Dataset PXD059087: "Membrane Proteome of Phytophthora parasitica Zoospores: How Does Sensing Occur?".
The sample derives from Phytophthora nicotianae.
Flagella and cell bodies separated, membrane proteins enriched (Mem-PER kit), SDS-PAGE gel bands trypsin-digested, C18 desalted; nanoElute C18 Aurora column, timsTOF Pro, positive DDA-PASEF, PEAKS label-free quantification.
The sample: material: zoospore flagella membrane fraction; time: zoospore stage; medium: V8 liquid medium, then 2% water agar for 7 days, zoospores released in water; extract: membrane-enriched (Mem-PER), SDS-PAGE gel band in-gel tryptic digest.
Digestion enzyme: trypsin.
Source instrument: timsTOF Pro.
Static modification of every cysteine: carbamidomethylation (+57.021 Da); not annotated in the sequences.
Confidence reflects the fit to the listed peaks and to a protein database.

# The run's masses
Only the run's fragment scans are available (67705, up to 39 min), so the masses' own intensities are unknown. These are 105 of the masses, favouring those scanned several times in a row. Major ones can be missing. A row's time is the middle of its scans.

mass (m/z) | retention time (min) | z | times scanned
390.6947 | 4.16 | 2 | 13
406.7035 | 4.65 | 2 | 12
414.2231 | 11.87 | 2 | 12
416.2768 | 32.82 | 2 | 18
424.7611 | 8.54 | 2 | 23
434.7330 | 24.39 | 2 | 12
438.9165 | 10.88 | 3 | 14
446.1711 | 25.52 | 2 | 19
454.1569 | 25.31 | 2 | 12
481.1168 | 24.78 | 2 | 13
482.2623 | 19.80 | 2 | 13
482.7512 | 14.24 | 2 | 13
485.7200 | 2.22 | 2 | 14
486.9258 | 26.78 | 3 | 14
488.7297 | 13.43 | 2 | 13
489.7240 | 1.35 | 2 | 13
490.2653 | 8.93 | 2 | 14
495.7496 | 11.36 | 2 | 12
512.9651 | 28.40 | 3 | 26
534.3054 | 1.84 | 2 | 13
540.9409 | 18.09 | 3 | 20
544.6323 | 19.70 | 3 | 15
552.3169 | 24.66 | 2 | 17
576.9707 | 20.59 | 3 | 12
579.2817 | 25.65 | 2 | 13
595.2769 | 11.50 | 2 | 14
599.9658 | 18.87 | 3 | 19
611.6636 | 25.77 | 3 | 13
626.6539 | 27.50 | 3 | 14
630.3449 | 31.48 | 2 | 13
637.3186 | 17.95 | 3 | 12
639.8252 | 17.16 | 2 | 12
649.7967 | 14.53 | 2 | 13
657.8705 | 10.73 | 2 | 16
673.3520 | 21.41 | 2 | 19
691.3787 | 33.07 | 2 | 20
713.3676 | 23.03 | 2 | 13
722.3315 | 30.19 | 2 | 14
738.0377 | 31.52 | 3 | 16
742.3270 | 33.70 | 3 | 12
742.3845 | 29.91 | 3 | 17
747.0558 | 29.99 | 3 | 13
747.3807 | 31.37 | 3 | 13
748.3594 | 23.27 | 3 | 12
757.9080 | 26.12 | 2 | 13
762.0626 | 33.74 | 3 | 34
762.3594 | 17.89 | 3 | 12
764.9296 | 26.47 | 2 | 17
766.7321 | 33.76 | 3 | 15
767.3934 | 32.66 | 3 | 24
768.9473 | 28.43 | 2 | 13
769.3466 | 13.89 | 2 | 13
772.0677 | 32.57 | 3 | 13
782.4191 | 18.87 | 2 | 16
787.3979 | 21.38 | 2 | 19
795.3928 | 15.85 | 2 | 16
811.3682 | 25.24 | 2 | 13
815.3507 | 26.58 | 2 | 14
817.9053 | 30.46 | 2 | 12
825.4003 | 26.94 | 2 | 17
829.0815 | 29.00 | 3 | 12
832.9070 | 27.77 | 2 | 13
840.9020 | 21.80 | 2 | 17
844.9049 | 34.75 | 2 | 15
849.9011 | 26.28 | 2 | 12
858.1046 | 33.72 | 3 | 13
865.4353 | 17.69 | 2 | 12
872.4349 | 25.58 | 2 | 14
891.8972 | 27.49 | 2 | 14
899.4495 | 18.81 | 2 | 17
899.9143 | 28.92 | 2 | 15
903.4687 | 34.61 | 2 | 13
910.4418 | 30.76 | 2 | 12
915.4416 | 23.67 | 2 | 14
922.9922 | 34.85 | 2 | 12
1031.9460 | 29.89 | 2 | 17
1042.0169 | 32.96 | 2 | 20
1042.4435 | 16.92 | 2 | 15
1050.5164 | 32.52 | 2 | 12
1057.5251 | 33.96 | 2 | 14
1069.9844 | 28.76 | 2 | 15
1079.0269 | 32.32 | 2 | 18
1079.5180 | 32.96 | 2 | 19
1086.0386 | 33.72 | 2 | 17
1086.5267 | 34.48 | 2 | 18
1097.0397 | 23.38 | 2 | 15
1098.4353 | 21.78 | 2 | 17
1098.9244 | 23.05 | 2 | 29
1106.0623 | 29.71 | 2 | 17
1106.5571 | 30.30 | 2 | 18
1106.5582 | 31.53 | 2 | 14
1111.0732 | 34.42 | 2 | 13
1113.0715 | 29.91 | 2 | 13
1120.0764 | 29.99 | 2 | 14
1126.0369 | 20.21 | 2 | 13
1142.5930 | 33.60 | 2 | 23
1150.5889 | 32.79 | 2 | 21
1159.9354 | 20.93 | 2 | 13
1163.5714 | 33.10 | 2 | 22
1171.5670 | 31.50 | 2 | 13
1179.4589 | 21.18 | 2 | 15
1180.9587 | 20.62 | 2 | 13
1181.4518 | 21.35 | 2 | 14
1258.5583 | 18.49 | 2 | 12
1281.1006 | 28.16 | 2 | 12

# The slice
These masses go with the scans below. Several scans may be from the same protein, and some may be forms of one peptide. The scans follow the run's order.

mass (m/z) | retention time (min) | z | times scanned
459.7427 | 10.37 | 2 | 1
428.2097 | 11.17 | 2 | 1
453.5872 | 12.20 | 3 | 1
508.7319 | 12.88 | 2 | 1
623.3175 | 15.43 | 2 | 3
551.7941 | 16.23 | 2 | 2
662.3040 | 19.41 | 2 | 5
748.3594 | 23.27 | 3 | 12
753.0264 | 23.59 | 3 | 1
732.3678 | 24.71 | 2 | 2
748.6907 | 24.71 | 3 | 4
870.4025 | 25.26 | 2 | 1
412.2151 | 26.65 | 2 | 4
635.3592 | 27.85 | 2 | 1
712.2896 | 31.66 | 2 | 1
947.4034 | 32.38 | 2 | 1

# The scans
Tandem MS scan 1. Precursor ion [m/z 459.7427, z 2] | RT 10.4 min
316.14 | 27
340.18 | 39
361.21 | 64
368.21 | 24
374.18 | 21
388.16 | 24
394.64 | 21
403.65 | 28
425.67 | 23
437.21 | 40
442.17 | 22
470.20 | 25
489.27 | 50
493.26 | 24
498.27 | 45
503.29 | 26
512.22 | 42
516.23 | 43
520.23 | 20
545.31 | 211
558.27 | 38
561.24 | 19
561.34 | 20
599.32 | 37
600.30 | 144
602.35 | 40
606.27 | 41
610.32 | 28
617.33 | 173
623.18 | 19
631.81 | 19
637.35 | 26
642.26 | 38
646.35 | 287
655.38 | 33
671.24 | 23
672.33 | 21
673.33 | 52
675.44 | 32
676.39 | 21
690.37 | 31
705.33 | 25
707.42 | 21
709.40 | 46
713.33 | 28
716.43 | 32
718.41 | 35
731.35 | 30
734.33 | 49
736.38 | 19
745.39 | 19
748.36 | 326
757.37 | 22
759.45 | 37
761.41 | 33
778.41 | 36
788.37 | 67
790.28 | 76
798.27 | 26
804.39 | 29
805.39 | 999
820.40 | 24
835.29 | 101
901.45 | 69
What each peak is: 361.21: y3, 489.27: y4, 617.33: y5, 748.36: y6, 805.39: y7, 558.27: b5, 599.32: y5-H2O, 600.30: y5-NH3, 731.35: y6-NH3, 788.37: y7-NH3
Sequence: LGMQQVDK
Probability: 99%
Protein: Phosphoglycerate mutase family (AM587_10008780, A0A0W8D902)

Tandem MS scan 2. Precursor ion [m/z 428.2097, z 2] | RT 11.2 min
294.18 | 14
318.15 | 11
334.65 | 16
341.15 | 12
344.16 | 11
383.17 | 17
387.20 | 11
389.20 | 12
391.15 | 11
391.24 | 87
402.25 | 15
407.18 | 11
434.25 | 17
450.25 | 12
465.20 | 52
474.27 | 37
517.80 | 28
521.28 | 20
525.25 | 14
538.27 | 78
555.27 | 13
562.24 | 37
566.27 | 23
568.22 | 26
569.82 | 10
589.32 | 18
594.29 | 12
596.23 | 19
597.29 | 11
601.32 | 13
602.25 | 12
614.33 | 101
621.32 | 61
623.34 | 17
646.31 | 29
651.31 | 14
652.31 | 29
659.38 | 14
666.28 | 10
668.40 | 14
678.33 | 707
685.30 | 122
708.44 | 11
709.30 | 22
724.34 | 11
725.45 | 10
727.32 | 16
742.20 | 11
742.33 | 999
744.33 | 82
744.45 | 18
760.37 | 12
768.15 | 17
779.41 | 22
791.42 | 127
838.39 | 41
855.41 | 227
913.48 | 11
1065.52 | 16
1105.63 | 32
What each peak is: 294.18: y2, 391.24: y3, 538.27: y4, 685.30: y5, 742.33: y6, 318.15: b3, 562.24: b5, 709.30: b6, 474.27: y4-CH4SO, 678.33: y6-CH4SO, 855.41: parent
Sequence: LGM[Oxidation]M[Oxidation]PFK
Probability: 99%
Protein: PLANT CADMIUM RESISTANCE 3 protein (AM587_10014903, W2JK00)

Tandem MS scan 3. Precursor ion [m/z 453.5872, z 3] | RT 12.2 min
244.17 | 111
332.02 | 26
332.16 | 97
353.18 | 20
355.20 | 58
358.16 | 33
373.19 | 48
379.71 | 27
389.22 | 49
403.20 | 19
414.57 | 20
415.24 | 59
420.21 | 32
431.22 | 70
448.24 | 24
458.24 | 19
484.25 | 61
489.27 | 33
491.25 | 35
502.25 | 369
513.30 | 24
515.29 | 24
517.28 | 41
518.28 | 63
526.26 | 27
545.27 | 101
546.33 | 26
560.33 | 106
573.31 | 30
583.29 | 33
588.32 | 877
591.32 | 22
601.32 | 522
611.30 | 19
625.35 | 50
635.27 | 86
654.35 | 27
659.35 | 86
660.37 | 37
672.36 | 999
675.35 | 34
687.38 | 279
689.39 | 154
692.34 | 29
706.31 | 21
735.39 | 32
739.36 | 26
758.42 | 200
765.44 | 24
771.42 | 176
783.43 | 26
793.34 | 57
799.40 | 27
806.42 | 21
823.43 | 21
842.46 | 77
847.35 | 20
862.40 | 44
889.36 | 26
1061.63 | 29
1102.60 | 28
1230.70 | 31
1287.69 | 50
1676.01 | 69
What each peak is: 244.17: y2, 502.25: y4, 601.32: y5, 672.36: y6, 771.42: y7, 842.46: y8, 1102.60: y10, 1230.70: y11, 1287.69: y12, 517.28: b5, 588.32: b6, 687.38: b7, 758.42: b8, 379.71: b8²⁺, 355.20: y3-H2O, 484.25: y4-H2O, 654.35: y6-H2O, 560.33: a6, 332.16: internal-PYA, 358.16: internal-VEE, 389.22: internal-KPY
Sequence: AGKPYAVAVEEPK
Probability: 99%
Protein: PLANT CADMIUM RESISTANCE 3 protein (AM587_10014903, W2JK00)

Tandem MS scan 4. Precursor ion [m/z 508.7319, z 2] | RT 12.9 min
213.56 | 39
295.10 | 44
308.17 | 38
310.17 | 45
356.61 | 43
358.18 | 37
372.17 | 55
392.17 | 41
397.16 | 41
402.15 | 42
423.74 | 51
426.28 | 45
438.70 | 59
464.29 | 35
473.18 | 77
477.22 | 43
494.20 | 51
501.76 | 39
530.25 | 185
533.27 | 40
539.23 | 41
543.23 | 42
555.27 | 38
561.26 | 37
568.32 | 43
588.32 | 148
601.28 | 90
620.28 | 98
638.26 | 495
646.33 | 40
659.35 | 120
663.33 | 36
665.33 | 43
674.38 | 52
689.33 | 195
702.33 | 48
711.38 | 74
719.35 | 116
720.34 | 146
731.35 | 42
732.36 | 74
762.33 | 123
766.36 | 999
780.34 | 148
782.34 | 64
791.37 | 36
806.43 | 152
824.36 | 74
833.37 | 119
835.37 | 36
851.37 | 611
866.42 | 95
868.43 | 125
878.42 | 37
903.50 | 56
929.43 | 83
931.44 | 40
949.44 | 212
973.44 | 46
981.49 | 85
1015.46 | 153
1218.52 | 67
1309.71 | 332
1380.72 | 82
What each peak is: 397.16: y3, 638.26: y6, 766.36: y7, 929.43: y8, 533.27: b5, 780.34: b7, 851.37: b8, 762.33: b7-H2O, 833.37: b8-H2O, 402.15: internal-PGSC, 473.18: internal-PGSCA
Sequence: SYKPGSCAF
Probability: 99%
Protein: PLANT CADMIUM RESISTANCE 3 protein (AM587_10014903, W2JK00)

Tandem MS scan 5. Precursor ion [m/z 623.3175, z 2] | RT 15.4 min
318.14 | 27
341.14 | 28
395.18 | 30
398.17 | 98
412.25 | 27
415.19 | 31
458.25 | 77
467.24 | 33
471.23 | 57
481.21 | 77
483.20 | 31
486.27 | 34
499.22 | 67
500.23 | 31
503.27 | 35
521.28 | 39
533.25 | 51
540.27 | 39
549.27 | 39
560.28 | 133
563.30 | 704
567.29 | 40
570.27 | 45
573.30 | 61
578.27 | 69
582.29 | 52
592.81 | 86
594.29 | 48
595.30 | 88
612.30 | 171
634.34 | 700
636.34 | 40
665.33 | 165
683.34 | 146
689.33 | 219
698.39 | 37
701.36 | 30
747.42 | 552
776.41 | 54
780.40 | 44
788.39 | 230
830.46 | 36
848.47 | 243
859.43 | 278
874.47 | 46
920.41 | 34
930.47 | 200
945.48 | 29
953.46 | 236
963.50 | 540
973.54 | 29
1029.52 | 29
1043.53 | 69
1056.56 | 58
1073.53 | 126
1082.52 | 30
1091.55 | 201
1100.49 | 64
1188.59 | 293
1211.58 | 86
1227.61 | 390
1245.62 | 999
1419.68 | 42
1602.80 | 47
What each peak is: 563.30: y4, 634.34: y5, 747.42: y6, 848.47: y7, 963.50: y8, 1091.55: y9, 398.17: b4, 499.22: b5, 612.30: b6, 683.34: b7, 780.40: b8, 830.46: y7-H2O, 945.48: y8-H2O, 481.21: b5-H2O, 594.29: b6-H2O, 665.33: b7-H2O, 1245.62: parent
Sequence: GPQDTLAPYQR
Probability: 99%
Protein: PLANT CADMIUM RESISTANCE 3 protein (AM587_10014903, W2JK00)

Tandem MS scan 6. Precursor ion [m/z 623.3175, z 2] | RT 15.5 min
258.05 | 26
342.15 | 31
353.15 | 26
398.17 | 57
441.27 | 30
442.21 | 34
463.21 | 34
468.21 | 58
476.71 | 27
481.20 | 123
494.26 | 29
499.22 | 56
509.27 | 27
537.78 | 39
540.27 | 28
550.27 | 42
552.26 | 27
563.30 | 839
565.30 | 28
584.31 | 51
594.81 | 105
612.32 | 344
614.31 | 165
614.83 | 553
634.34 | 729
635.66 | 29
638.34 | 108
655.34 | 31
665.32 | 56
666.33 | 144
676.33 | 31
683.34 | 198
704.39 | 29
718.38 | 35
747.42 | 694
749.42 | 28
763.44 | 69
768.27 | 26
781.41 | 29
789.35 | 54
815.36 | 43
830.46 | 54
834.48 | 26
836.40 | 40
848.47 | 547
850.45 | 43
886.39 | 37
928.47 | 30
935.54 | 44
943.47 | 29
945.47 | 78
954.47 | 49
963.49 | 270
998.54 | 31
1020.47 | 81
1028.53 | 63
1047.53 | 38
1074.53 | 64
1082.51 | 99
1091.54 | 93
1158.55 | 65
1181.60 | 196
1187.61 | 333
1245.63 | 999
Same precursor as scan 5 and at about the same time. Recurring here: that scan's b4, b5, b7, y4, y5, y6, y7 and y8.
What each peak is: 563.30: y4, 634.34: y5, 747.42: y6, 848.47: y7, 963.49: y8, 594.81: y10²⁺, 398.17: b4, 499.22: b5, 683.34: b7, 943.47: b9, 830.46: y7-H2O, 1074.53: y9-NH3, 481.20: b5-H2O, 655.34: a7, 614.31: parent-H2O²⁺, 1245.63: parent
Sequence: GPQDTLAPYQR
Probability: 99%
Protein: PLANT CADMIUM RESISTANCE 3 protein (AM587_10014903, W2JK00)

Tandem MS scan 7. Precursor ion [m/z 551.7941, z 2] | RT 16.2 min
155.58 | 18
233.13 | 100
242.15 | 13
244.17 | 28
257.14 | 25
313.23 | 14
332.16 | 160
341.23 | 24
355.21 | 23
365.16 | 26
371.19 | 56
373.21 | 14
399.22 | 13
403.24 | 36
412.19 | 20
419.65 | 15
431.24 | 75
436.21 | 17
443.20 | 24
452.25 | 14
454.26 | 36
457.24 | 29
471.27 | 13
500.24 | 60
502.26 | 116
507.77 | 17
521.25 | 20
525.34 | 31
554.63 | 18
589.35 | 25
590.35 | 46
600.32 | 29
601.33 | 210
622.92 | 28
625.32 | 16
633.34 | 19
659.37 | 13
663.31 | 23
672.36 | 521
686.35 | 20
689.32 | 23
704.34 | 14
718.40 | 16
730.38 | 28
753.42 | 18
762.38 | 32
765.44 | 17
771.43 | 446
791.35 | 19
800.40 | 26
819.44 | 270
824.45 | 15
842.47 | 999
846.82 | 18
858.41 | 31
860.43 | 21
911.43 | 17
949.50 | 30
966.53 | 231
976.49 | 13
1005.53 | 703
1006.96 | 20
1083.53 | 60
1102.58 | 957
Against scan 3, the neutral mass is about 256.17 Da lighter. Recurring here: scan 3's y2, y6, y7 and y8. Shifted by that mass: that scan's b8 to 502.26 (b5 here).
What each peak is: 244.17: y2, 373.21: y3, 672.36: y6, 771.43: y7, 842.47: y8, 1005.53: y9, 332.16: b3, 502.26: b5, 601.33: b6, 730.38: b7, 753.42: y7-H2O, 824.45: y8-H2O, 233.13: a2, 1102.58: parent, 242.15: internal-AVA, 399.22: internal-VAVE
Sequence: PYAVAVEEPK
Probability: 99%
Protein: PLANT CADMIUM RESISTANCE 3 protein (AM587_10014903, W2JK00)

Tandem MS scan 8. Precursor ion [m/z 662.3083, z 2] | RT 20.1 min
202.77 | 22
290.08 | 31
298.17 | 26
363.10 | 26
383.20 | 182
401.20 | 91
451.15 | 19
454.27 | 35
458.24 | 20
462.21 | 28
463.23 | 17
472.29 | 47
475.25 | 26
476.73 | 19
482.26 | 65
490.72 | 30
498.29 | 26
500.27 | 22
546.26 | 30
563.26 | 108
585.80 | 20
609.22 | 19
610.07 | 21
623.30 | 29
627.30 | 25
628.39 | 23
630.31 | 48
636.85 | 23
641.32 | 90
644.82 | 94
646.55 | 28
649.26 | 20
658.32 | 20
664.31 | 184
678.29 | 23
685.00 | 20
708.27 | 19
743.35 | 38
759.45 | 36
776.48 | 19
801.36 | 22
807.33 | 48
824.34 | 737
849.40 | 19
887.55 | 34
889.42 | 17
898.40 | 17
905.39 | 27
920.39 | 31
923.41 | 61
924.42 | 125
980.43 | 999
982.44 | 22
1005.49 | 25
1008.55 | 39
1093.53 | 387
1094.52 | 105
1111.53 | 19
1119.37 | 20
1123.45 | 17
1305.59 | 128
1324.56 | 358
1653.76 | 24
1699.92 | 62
What each peak is: 563.26: y4, 664.31: y5, 824.34: y6, 923.41: y7, 462.21: y7²⁺, 980.43: y8, 490.72: y8²⁺, 1093.53: y9, 401.20: b4, 500.27: b5, 807.33: y6-NH3, 905.39: y7-H2O, 383.20: b4-H2O, 482.26: b5-H2O, 743.35: b7-H2O
Sequence: ETIGVCTCDLR
Probability: 99%
Protein: Phosphoglycerate mutase family (AM587_10008780, A0A0W8D902)

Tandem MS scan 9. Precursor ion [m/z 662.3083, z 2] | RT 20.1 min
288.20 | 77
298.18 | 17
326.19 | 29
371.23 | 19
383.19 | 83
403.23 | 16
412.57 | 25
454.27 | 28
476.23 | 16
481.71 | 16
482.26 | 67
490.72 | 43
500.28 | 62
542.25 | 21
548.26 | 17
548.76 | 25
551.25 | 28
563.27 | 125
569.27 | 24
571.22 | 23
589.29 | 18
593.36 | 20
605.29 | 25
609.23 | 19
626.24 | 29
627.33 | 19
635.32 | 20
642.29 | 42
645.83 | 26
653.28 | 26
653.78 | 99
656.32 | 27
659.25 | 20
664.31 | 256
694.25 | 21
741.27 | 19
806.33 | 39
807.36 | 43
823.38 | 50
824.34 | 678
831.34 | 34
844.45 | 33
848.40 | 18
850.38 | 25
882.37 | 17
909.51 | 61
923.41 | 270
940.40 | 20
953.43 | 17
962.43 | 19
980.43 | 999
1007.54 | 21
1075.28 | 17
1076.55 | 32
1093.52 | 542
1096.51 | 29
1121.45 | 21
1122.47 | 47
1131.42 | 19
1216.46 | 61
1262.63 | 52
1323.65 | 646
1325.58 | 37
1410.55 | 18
Same precursor as scan 8 and at about the same time. The peaks in common include that scan's b5, y4, y5, y6, y7, y8, y8²⁺ and y9.
What each peak is: 403.23: y3, 563.27: y4, 664.31: y5, 824.34: y6, 923.41: y7, 980.43: y8, 490.72: y8²⁺, 1093.52: y9, 500.28: b5, 806.33: y6-H2O, 962.43: y8-H2O, 481.71: y8-H2O²⁺, 383.19: b4-H2O, 482.26: b5-H2O, 642.29: b6-H2O
Sequence: ETIGVCTCDLR
Probability: 99%
Protein: Phosphoglycerate mutase family (AM587_10008780, A0A0W8D902)

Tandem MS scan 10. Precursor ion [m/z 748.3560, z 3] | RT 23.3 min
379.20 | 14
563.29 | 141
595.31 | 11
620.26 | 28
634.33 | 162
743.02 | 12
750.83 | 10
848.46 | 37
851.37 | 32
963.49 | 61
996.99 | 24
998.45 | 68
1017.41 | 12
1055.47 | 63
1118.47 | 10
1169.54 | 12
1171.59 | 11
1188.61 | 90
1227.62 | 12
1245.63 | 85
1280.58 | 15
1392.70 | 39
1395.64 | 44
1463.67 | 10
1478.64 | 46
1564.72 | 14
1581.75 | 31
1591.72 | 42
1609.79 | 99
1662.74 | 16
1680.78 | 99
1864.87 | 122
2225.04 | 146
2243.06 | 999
Against scan 5, this peptide measures about 997.43 Da heavier. Shared peaks include scan 5's y4, y5, y7 and y8. Moved by the same mass: scan 5's b7 to 1680.78 (b16 here).
What each peak is: 563.29: y4, 634.33: y5, 848.46: y7, 963.49: y8, 1188.61: y10, 1245.63: y11, 1392.70: y12, 1864.87: y17, 996.99: y18²⁺, 379.20: b3, 851.37: b8, 998.45: b9, 1055.47: b10, 1280.58: b12, 1680.78: b16, 1171.59: y10-NH3, 1227.62: y11-H2O, 1478.64: b14-H2O, 1591.72: b15-H2O, 1662.74: b16-H2O, 2243.06: parent
Sequence: SYKPGSCAFGPQDTLAPYQR
Probability: 90%
Protein: PLANT CADMIUM RESISTANCE 3 protein (AM587_10014903, W2JK00)

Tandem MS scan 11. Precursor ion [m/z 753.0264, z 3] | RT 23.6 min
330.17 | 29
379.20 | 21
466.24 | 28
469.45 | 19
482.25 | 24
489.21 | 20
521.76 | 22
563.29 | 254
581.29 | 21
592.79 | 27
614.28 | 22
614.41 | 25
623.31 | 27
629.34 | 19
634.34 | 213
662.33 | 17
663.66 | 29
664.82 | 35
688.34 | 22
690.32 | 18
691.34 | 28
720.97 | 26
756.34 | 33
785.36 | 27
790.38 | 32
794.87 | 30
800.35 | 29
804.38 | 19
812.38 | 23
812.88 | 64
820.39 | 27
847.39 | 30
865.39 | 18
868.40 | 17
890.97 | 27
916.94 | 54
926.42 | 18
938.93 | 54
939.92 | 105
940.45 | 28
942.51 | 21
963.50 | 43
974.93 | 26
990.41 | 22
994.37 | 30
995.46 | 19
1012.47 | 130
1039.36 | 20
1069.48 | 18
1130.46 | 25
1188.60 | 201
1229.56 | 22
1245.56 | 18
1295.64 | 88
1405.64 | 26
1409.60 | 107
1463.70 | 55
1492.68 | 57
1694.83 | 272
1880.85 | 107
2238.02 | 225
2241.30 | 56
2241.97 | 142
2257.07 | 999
What each peak is: no ion series assigned
Sequence: no peptide assigned

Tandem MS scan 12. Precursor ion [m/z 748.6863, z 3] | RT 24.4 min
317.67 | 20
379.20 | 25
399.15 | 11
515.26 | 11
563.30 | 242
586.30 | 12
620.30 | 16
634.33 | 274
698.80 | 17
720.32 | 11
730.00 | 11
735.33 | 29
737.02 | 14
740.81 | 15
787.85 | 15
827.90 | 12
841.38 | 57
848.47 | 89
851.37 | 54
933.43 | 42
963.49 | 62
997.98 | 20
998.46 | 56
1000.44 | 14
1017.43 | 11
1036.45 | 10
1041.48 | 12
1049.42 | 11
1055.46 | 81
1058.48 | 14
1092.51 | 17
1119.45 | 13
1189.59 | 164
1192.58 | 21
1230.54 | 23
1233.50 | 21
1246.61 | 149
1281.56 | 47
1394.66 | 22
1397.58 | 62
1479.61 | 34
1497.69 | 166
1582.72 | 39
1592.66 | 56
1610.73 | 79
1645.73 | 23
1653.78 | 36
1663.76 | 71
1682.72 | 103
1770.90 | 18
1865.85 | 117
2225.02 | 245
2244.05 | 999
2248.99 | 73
Against scan 10, this peptide measures about 0.99 Da heavier. Shared peaks include that scan's b3, b8, b9, b10, y4, y5, y7 and y8. Moved by the same mass: that scan's b12 to 1281.56, y10 to 1189.59, y11 to 1246.61, y17 to 1865.85.
What each peak is: 563.30: y4, 634.33: y5, 317.67: y5²⁺, 848.47: y7, 963.49: y8, 1189.59: y10, 1246.61: y11, 1865.85: y17, 933.43: y17²⁺, 379.20: b3, 620.30: b6, 851.37: b8, 998.46: b9, 1055.46: b10, 1281.56: b12, 698.80: b13²⁺, 1610.73: b15, 841.38: b16²⁺, 586.30: y10-H2O²⁺, 515.26: b5-H2O, 1479.61: b14-H2O, 740.81: b14-NH3²⁺, 1663.76: b16-H2O, 1582.72: a15, 2244.05: parent, 399.15: internal-GPQ[Deamidated]D
Sequence: SYKPGSCAFGPQ[Deamidated]DTLAPYQR
Probability: 90%
Protein: PLANT CADMIUM RESISTANCE 3 protein (AM587_10014903, W2JK00)

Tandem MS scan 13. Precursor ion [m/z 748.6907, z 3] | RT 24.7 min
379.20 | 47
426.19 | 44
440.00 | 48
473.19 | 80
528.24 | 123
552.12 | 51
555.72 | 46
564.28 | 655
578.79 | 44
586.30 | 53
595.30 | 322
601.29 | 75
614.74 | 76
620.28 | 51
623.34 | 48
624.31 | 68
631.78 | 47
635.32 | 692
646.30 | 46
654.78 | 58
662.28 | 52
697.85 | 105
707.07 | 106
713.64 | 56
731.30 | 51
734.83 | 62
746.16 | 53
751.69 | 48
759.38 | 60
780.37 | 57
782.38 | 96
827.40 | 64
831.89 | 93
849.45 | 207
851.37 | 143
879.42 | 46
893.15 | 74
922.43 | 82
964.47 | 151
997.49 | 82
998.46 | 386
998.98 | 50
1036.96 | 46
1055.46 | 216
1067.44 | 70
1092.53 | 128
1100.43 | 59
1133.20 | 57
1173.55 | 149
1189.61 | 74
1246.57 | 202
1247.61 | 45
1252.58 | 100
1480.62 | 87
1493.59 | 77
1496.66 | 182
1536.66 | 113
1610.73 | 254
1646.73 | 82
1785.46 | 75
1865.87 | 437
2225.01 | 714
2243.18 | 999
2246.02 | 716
The same precursor as scan 12 and at about the same time. A modification may sit on another residue here, which would move the fragments between the two sites. Shared peaks include that scan's b3, b8, b9, b10, y10 and y17.
What each peak is: 564.28: y4, 635.32: y5, 849.45: y7, 964.47: y8, 1092.53: y9, 1189.61: y10, 595.30: y10²⁺, 1865.87: y17, 997.49: y18²⁺, 379.20: b3, 851.37: b8, 426.19: b8²⁺, 998.46: b9, 1055.46: b10, 528.24: b10²⁺, 1496.66: b14, 586.30: y10-H2O²⁺, 631.78: b12-H2O²⁺, 831.89: b16-H2O²⁺, 473.19: internal-PGSCA
Sequence: SYKPGSCAFGPQDTLAPYQ[Deamidated]R
Probability: 95%
Protein: PLANT CADMIUM RESISTANCE 3 protein (AM587_10014903, W2JK00)

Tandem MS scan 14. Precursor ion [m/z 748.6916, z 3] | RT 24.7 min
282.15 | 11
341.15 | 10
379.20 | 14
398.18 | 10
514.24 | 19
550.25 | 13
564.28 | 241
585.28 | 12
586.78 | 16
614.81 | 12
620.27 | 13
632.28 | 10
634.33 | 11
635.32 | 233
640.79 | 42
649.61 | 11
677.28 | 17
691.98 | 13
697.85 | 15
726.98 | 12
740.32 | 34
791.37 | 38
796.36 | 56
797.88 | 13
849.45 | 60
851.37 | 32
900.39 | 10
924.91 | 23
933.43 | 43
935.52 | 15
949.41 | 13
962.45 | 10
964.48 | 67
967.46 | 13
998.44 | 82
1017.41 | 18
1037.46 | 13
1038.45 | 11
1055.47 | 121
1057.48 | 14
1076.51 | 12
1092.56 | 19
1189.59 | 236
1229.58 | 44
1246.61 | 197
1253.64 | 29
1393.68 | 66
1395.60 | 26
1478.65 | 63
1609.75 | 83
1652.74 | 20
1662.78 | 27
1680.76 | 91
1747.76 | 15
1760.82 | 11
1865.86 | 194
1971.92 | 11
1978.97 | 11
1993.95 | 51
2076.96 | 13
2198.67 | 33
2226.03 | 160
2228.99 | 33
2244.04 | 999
The same precursor as scan 13 and at about the same time. Recurring here: scan 13's b9, b10, y4, y5, y7, y8, y10 and y17.
What each peak is: 564.28: y4, 635.32: y5, 849.45: y7, 964.48: y8, 1189.59: y10, 1246.61: y11, 1393.68: y12, 1865.86: y17, 933.43: y17²⁺, 1993.95: y18, 379.20: b3, 851.37: b8, 998.44: b9, 1055.47: b10, 640.79: b12²⁺, 1395.60: b13, 1609.75: b15, 1680.76: b16, 586.78: y10-NH3²⁺, 1229.58: y11-NH3, 614.81: y11-H2O²⁺, 924.91: y17-NH3²⁺, 1037.46: b10-H2O, 1038.45: b10-NH3, 632.28: b12-NH3²⁺, 1478.65: b14-H2O, 740.32: b14-NH3²⁺, 796.36: b15-H2O²⁺, 1662.78: b16-H2O, 1760.82: b17-NH3, 962.45: b18-NH3²⁺, 2244.04: parent, 341.15: internal-PQD
Sequence: SYKPGSCAFGPQDTLAPYQ[Deamidated]R
Probability: 85%
Protein: PLANT CADMIUM RESISTANCE 3 protein (AM587_10014903, W2JK00)

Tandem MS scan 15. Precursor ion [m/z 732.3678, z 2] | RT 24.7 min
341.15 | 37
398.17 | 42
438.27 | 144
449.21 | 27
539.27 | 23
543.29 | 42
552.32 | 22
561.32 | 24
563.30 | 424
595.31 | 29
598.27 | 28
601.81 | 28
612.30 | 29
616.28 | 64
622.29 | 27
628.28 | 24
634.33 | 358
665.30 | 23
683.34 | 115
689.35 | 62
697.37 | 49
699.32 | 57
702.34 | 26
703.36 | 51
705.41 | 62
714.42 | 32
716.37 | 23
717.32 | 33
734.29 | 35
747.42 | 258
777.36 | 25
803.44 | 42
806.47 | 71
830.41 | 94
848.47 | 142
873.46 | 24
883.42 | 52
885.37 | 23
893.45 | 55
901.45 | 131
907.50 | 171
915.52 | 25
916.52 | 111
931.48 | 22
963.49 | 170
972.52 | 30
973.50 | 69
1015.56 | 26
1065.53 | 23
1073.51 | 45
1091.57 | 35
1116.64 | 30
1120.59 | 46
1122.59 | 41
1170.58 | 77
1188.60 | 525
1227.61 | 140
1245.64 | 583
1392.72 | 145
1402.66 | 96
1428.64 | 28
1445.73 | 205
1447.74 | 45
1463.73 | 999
Relative to scan 5, the neutral mass is about 218.10 Da heavier. Shared peaks include that scan's y4, y5, y6, y7 and y8. Moved by the same mass: scan 5's b4 to 616.28 (b6 here), b5 to 717.32 (b7 here), b6 to 830.41 (b8 here), b7 to 901.45 (b9 here).
What each peak is: 563.30: y4, 634.33: y5, 747.42: y6, 848.47: y7, 963.49: y8, 1188.60: y10, 1245.64: y11, 616.28: b6, 717.32: b7, 830.41: b8, 901.45: b9, 1227.61: y11-H2O, 873.46: a9, 1463.73: parent, 341.15: internal-PQD, 398.17: internal-GPQD
Sequence: AFGPQDTLAPYQR
Probability: 99%
Protein: PLANT CADMIUM RESISTANCE 3 protein (AM587_10014903, W2JK00)

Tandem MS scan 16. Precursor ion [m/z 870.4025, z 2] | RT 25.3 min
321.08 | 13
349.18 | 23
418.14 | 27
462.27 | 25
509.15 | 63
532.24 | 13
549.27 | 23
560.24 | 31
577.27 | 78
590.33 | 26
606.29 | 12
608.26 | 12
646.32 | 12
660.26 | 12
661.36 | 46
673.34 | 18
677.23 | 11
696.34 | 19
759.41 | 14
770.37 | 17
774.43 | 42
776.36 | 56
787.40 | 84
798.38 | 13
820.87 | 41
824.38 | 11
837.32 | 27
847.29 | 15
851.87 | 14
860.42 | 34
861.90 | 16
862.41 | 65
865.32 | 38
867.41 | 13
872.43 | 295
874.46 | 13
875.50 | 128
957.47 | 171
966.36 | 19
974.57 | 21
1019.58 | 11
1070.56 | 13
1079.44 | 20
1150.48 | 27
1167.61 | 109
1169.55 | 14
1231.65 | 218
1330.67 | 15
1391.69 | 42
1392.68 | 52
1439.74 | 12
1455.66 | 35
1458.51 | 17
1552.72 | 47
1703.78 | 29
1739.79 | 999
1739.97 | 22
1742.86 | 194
What each peak is: 349.18: y3, 462.27: y4, 590.33: y5, 661.36: y6, 875.50: y8, 974.57: y9, 1231.65: y11, 1391.69: y12, 696.34: y12²⁺, 776.36: y13²⁺, 509.15: b4, 865.32: b7, 966.36: b8, 1079.44: b9, 1150.48: b10, 847.29: b7-H2O, 861.90: parent-NH3²⁺, 1739.79: parent, 1392.68: y12 M+1
Sequence: TSCCPCVTLAQISSR
Probability: 99%
Protein: PLANT CADMIUM RESISTANCE 3 protein (AM587_10014903, W2JK00)

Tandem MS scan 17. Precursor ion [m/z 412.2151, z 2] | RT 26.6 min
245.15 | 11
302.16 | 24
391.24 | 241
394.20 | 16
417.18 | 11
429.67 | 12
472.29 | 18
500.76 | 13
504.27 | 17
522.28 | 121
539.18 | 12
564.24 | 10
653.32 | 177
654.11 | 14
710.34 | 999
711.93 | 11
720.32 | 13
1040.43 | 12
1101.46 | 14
Against scan 2, the neutral mass is about 31.99 Da lighter. The peaks in common include scan 2's y3. Shifted by that mass: that scan's y5 to 653.32, y6 to 710.34.
What each peak is: 391.24: y3, 522.28: y4, 653.32: y5, 710.34: y6, 302.16: b3
Sequence: LGMMPFK
Probability: 99%
Protein: PLANT CADMIUM RESISTANCE 3 protein (AM587_10014903, W2JK00)

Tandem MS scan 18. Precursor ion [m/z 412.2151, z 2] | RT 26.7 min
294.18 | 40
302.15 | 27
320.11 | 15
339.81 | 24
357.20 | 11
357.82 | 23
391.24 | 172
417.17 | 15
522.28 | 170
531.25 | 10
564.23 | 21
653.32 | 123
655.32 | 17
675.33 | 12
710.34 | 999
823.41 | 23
The same precursor as scan 17 and at about the same time. The peaks in common include scan 17's b3, y3, y4, y5 and y6.
What each peak is: 294.18: y2, 391.24: y3, 522.28: y4, 653.32: y5, 710.34: y6, 302.15: b3, 320.11: internal-GMM
Sequence: LGMMPFK
Probability: 99%
Protein: PLANT CADMIUM RESISTANCE 3 protein (AM587_10014903, W2JK00)

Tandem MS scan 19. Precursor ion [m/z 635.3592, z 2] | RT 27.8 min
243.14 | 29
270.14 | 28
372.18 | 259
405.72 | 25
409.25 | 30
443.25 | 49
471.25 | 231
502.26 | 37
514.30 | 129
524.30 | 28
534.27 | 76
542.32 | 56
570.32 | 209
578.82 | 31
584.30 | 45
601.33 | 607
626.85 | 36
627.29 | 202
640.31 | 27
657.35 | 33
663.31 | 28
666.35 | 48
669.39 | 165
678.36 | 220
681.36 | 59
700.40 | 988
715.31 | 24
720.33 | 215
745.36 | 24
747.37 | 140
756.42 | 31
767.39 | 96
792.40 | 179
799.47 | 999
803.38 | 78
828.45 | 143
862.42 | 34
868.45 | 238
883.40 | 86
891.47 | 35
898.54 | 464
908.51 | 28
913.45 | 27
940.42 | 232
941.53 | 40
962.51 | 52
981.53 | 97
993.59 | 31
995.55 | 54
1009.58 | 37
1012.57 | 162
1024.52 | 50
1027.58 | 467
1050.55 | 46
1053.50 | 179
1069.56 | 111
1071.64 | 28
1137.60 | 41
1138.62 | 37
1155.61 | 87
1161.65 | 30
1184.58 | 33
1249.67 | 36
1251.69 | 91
What each peak is: 514.30: y4, 601.33: y5, 700.40: y6, 799.47: y7, 898.54: y8, 1027.58: y9, 578.82: y10²⁺, 243.14: b2, 372.18: b3, 471.25: b4, 570.32: b5, 756.42: b7, 584.30: y5-NH3, 1009.58: y9-H2O, 1138.62: y10-H2O, 443.25: a4, 542.32: a5, 626.85: parent-NH3²⁺
Sequence: LEEVVVSPLER
Probability: 99%
Protein: Phosphoglycerate mutase family (AM587_10008780, A0A0W8D902)
Likely also present: IKVEDAATLAVNPATAYR (3+, m/z 635.01): 678.36: y6, 792.40: y7, 828.45: b8, 891.47: y8, 941.53: b9, 962.51: y9, 1012.57: b10

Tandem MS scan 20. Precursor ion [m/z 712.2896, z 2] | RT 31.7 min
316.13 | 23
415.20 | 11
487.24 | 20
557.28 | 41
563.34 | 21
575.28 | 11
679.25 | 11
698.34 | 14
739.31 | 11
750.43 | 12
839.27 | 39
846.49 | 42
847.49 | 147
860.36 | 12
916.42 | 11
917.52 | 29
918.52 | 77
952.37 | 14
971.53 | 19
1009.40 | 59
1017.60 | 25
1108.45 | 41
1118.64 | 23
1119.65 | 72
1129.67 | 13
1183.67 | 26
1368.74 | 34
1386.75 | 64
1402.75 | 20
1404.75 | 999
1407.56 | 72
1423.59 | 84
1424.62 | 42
What each peak is: 679.25: y5, 839.27: y6, 952.37: y7, 1009.40: y8, 1108.45: y9, 316.13: b2, 415.20: b3, 860.36: b7, 1423.59: parent
Sequence: WEVGLCDCFTH
Probability: 90%
Protein: PLANT CADMIUM RESISTANCE 3 protein (AM587_10014903, W2JK00)

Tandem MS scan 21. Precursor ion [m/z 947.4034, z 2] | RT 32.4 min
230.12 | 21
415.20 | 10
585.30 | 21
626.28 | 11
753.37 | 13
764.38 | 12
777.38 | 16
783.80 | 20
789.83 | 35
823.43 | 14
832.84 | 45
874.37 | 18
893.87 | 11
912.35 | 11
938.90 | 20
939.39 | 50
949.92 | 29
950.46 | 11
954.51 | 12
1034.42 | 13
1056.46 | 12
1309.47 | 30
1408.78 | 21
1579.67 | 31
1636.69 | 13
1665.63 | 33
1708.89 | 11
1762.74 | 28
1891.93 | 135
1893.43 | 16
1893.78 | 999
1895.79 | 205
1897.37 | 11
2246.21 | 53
What each peak is: 230.12: y2, 626.28: y5, 1034.42: y8, 1309.47: y10, 789.83: y13²⁺, 415.20: b3, 585.30: b5, 832.84: b13²⁺, 1893.78: parent
Sequence: WEVGLCDCFTHCVPN
Probability: 80%
Protein: PLANT CADMIUM RESISTANCE 3 protein (AM587_10014903, W2JK00), if the peptide is right

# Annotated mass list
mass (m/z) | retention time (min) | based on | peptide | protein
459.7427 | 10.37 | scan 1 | LGMQQVDK | Phosphoglycerate mutase family (A0A0W8D902)
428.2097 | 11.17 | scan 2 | LGM[Oxidation]M[Oxidation]PFK | PLANT CADMIUM RESISTANCE 3 protein (W2JK00)
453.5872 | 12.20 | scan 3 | AGKPYAVAVEEPK | PLANT CADMIUM RESISTANCE 3 protein (W2JK00)
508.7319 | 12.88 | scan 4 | SYKPGSCAF | PLANT CADMIUM RESISTANCE 3 protein (W2JK00)
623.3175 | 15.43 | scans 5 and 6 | GPQDTLAPYQR | PLANT CADMIUM RESISTANCE 3 protein (W2JK00)
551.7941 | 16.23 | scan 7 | PYAVAVEEPK | PLANT CADMIUM RESISTANCE 3 protein (W2JK00)
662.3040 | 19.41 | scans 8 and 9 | ETIGVCTCDLR | Phosphoglycerate mutase family (A0A0W8D902)
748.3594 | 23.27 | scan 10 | SYKPGSCAFGPQDTLAPYQR | PLANT CADMIUM RESISTANCE 3 protein (W2JK00)
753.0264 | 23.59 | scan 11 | no label | -
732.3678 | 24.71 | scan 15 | AFGPQDTLAPYQR | PLANT CADMIUM RESISTANCE 3 protein (W2JK00)
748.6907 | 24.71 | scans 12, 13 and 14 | SYKPGSCAFGPQDTLAPYQ[Deamidated]R | PLANT CADMIUM RESISTANCE 3 protein (W2JK00)
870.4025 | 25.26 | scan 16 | TSCCPCVTLAQISSR | PLANT CADMIUM RESISTANCE 3 protein (W2JK00)
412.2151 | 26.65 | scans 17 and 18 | LGMMPFK | PLANT CADMIUM RESISTANCE 3 protein (W2JK00)
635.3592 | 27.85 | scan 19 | LEEVVVSPLER | Phosphoglycerate mutase family (A0A0W8D902)
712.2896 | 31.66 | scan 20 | WEVGLCDCFTH | PLANT CADMIUM RESISTANCE 3 protein (W2JK00)
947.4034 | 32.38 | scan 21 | WEVGLCDCFTHCVPN (uncertain) | PLANT CADMIUM RESISTANCE 3 protein (W2JK00), if the peptide is right

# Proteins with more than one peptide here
- Scans 1, 8, 9 and 19: 3 peptides of Phosphoglycerate mutase family (AM587_10008780, A0A0W8D902). These scans cover residues 125-132, 147-157 and 182-192 of its 300 residues.
- Scans 2, 3, 4, 5, 6, 7, 10, 12, 13, 14, 15, 16, 17, 18 and 20: 9 peptides of PLANT CADMIUM RESISTANCE 3 protein (AM587_10014903, W2JK00). These scans cover residues 6-18, 36-46, 54-75 and 140-159 of its 160 residues. Scan 21 may belong here too.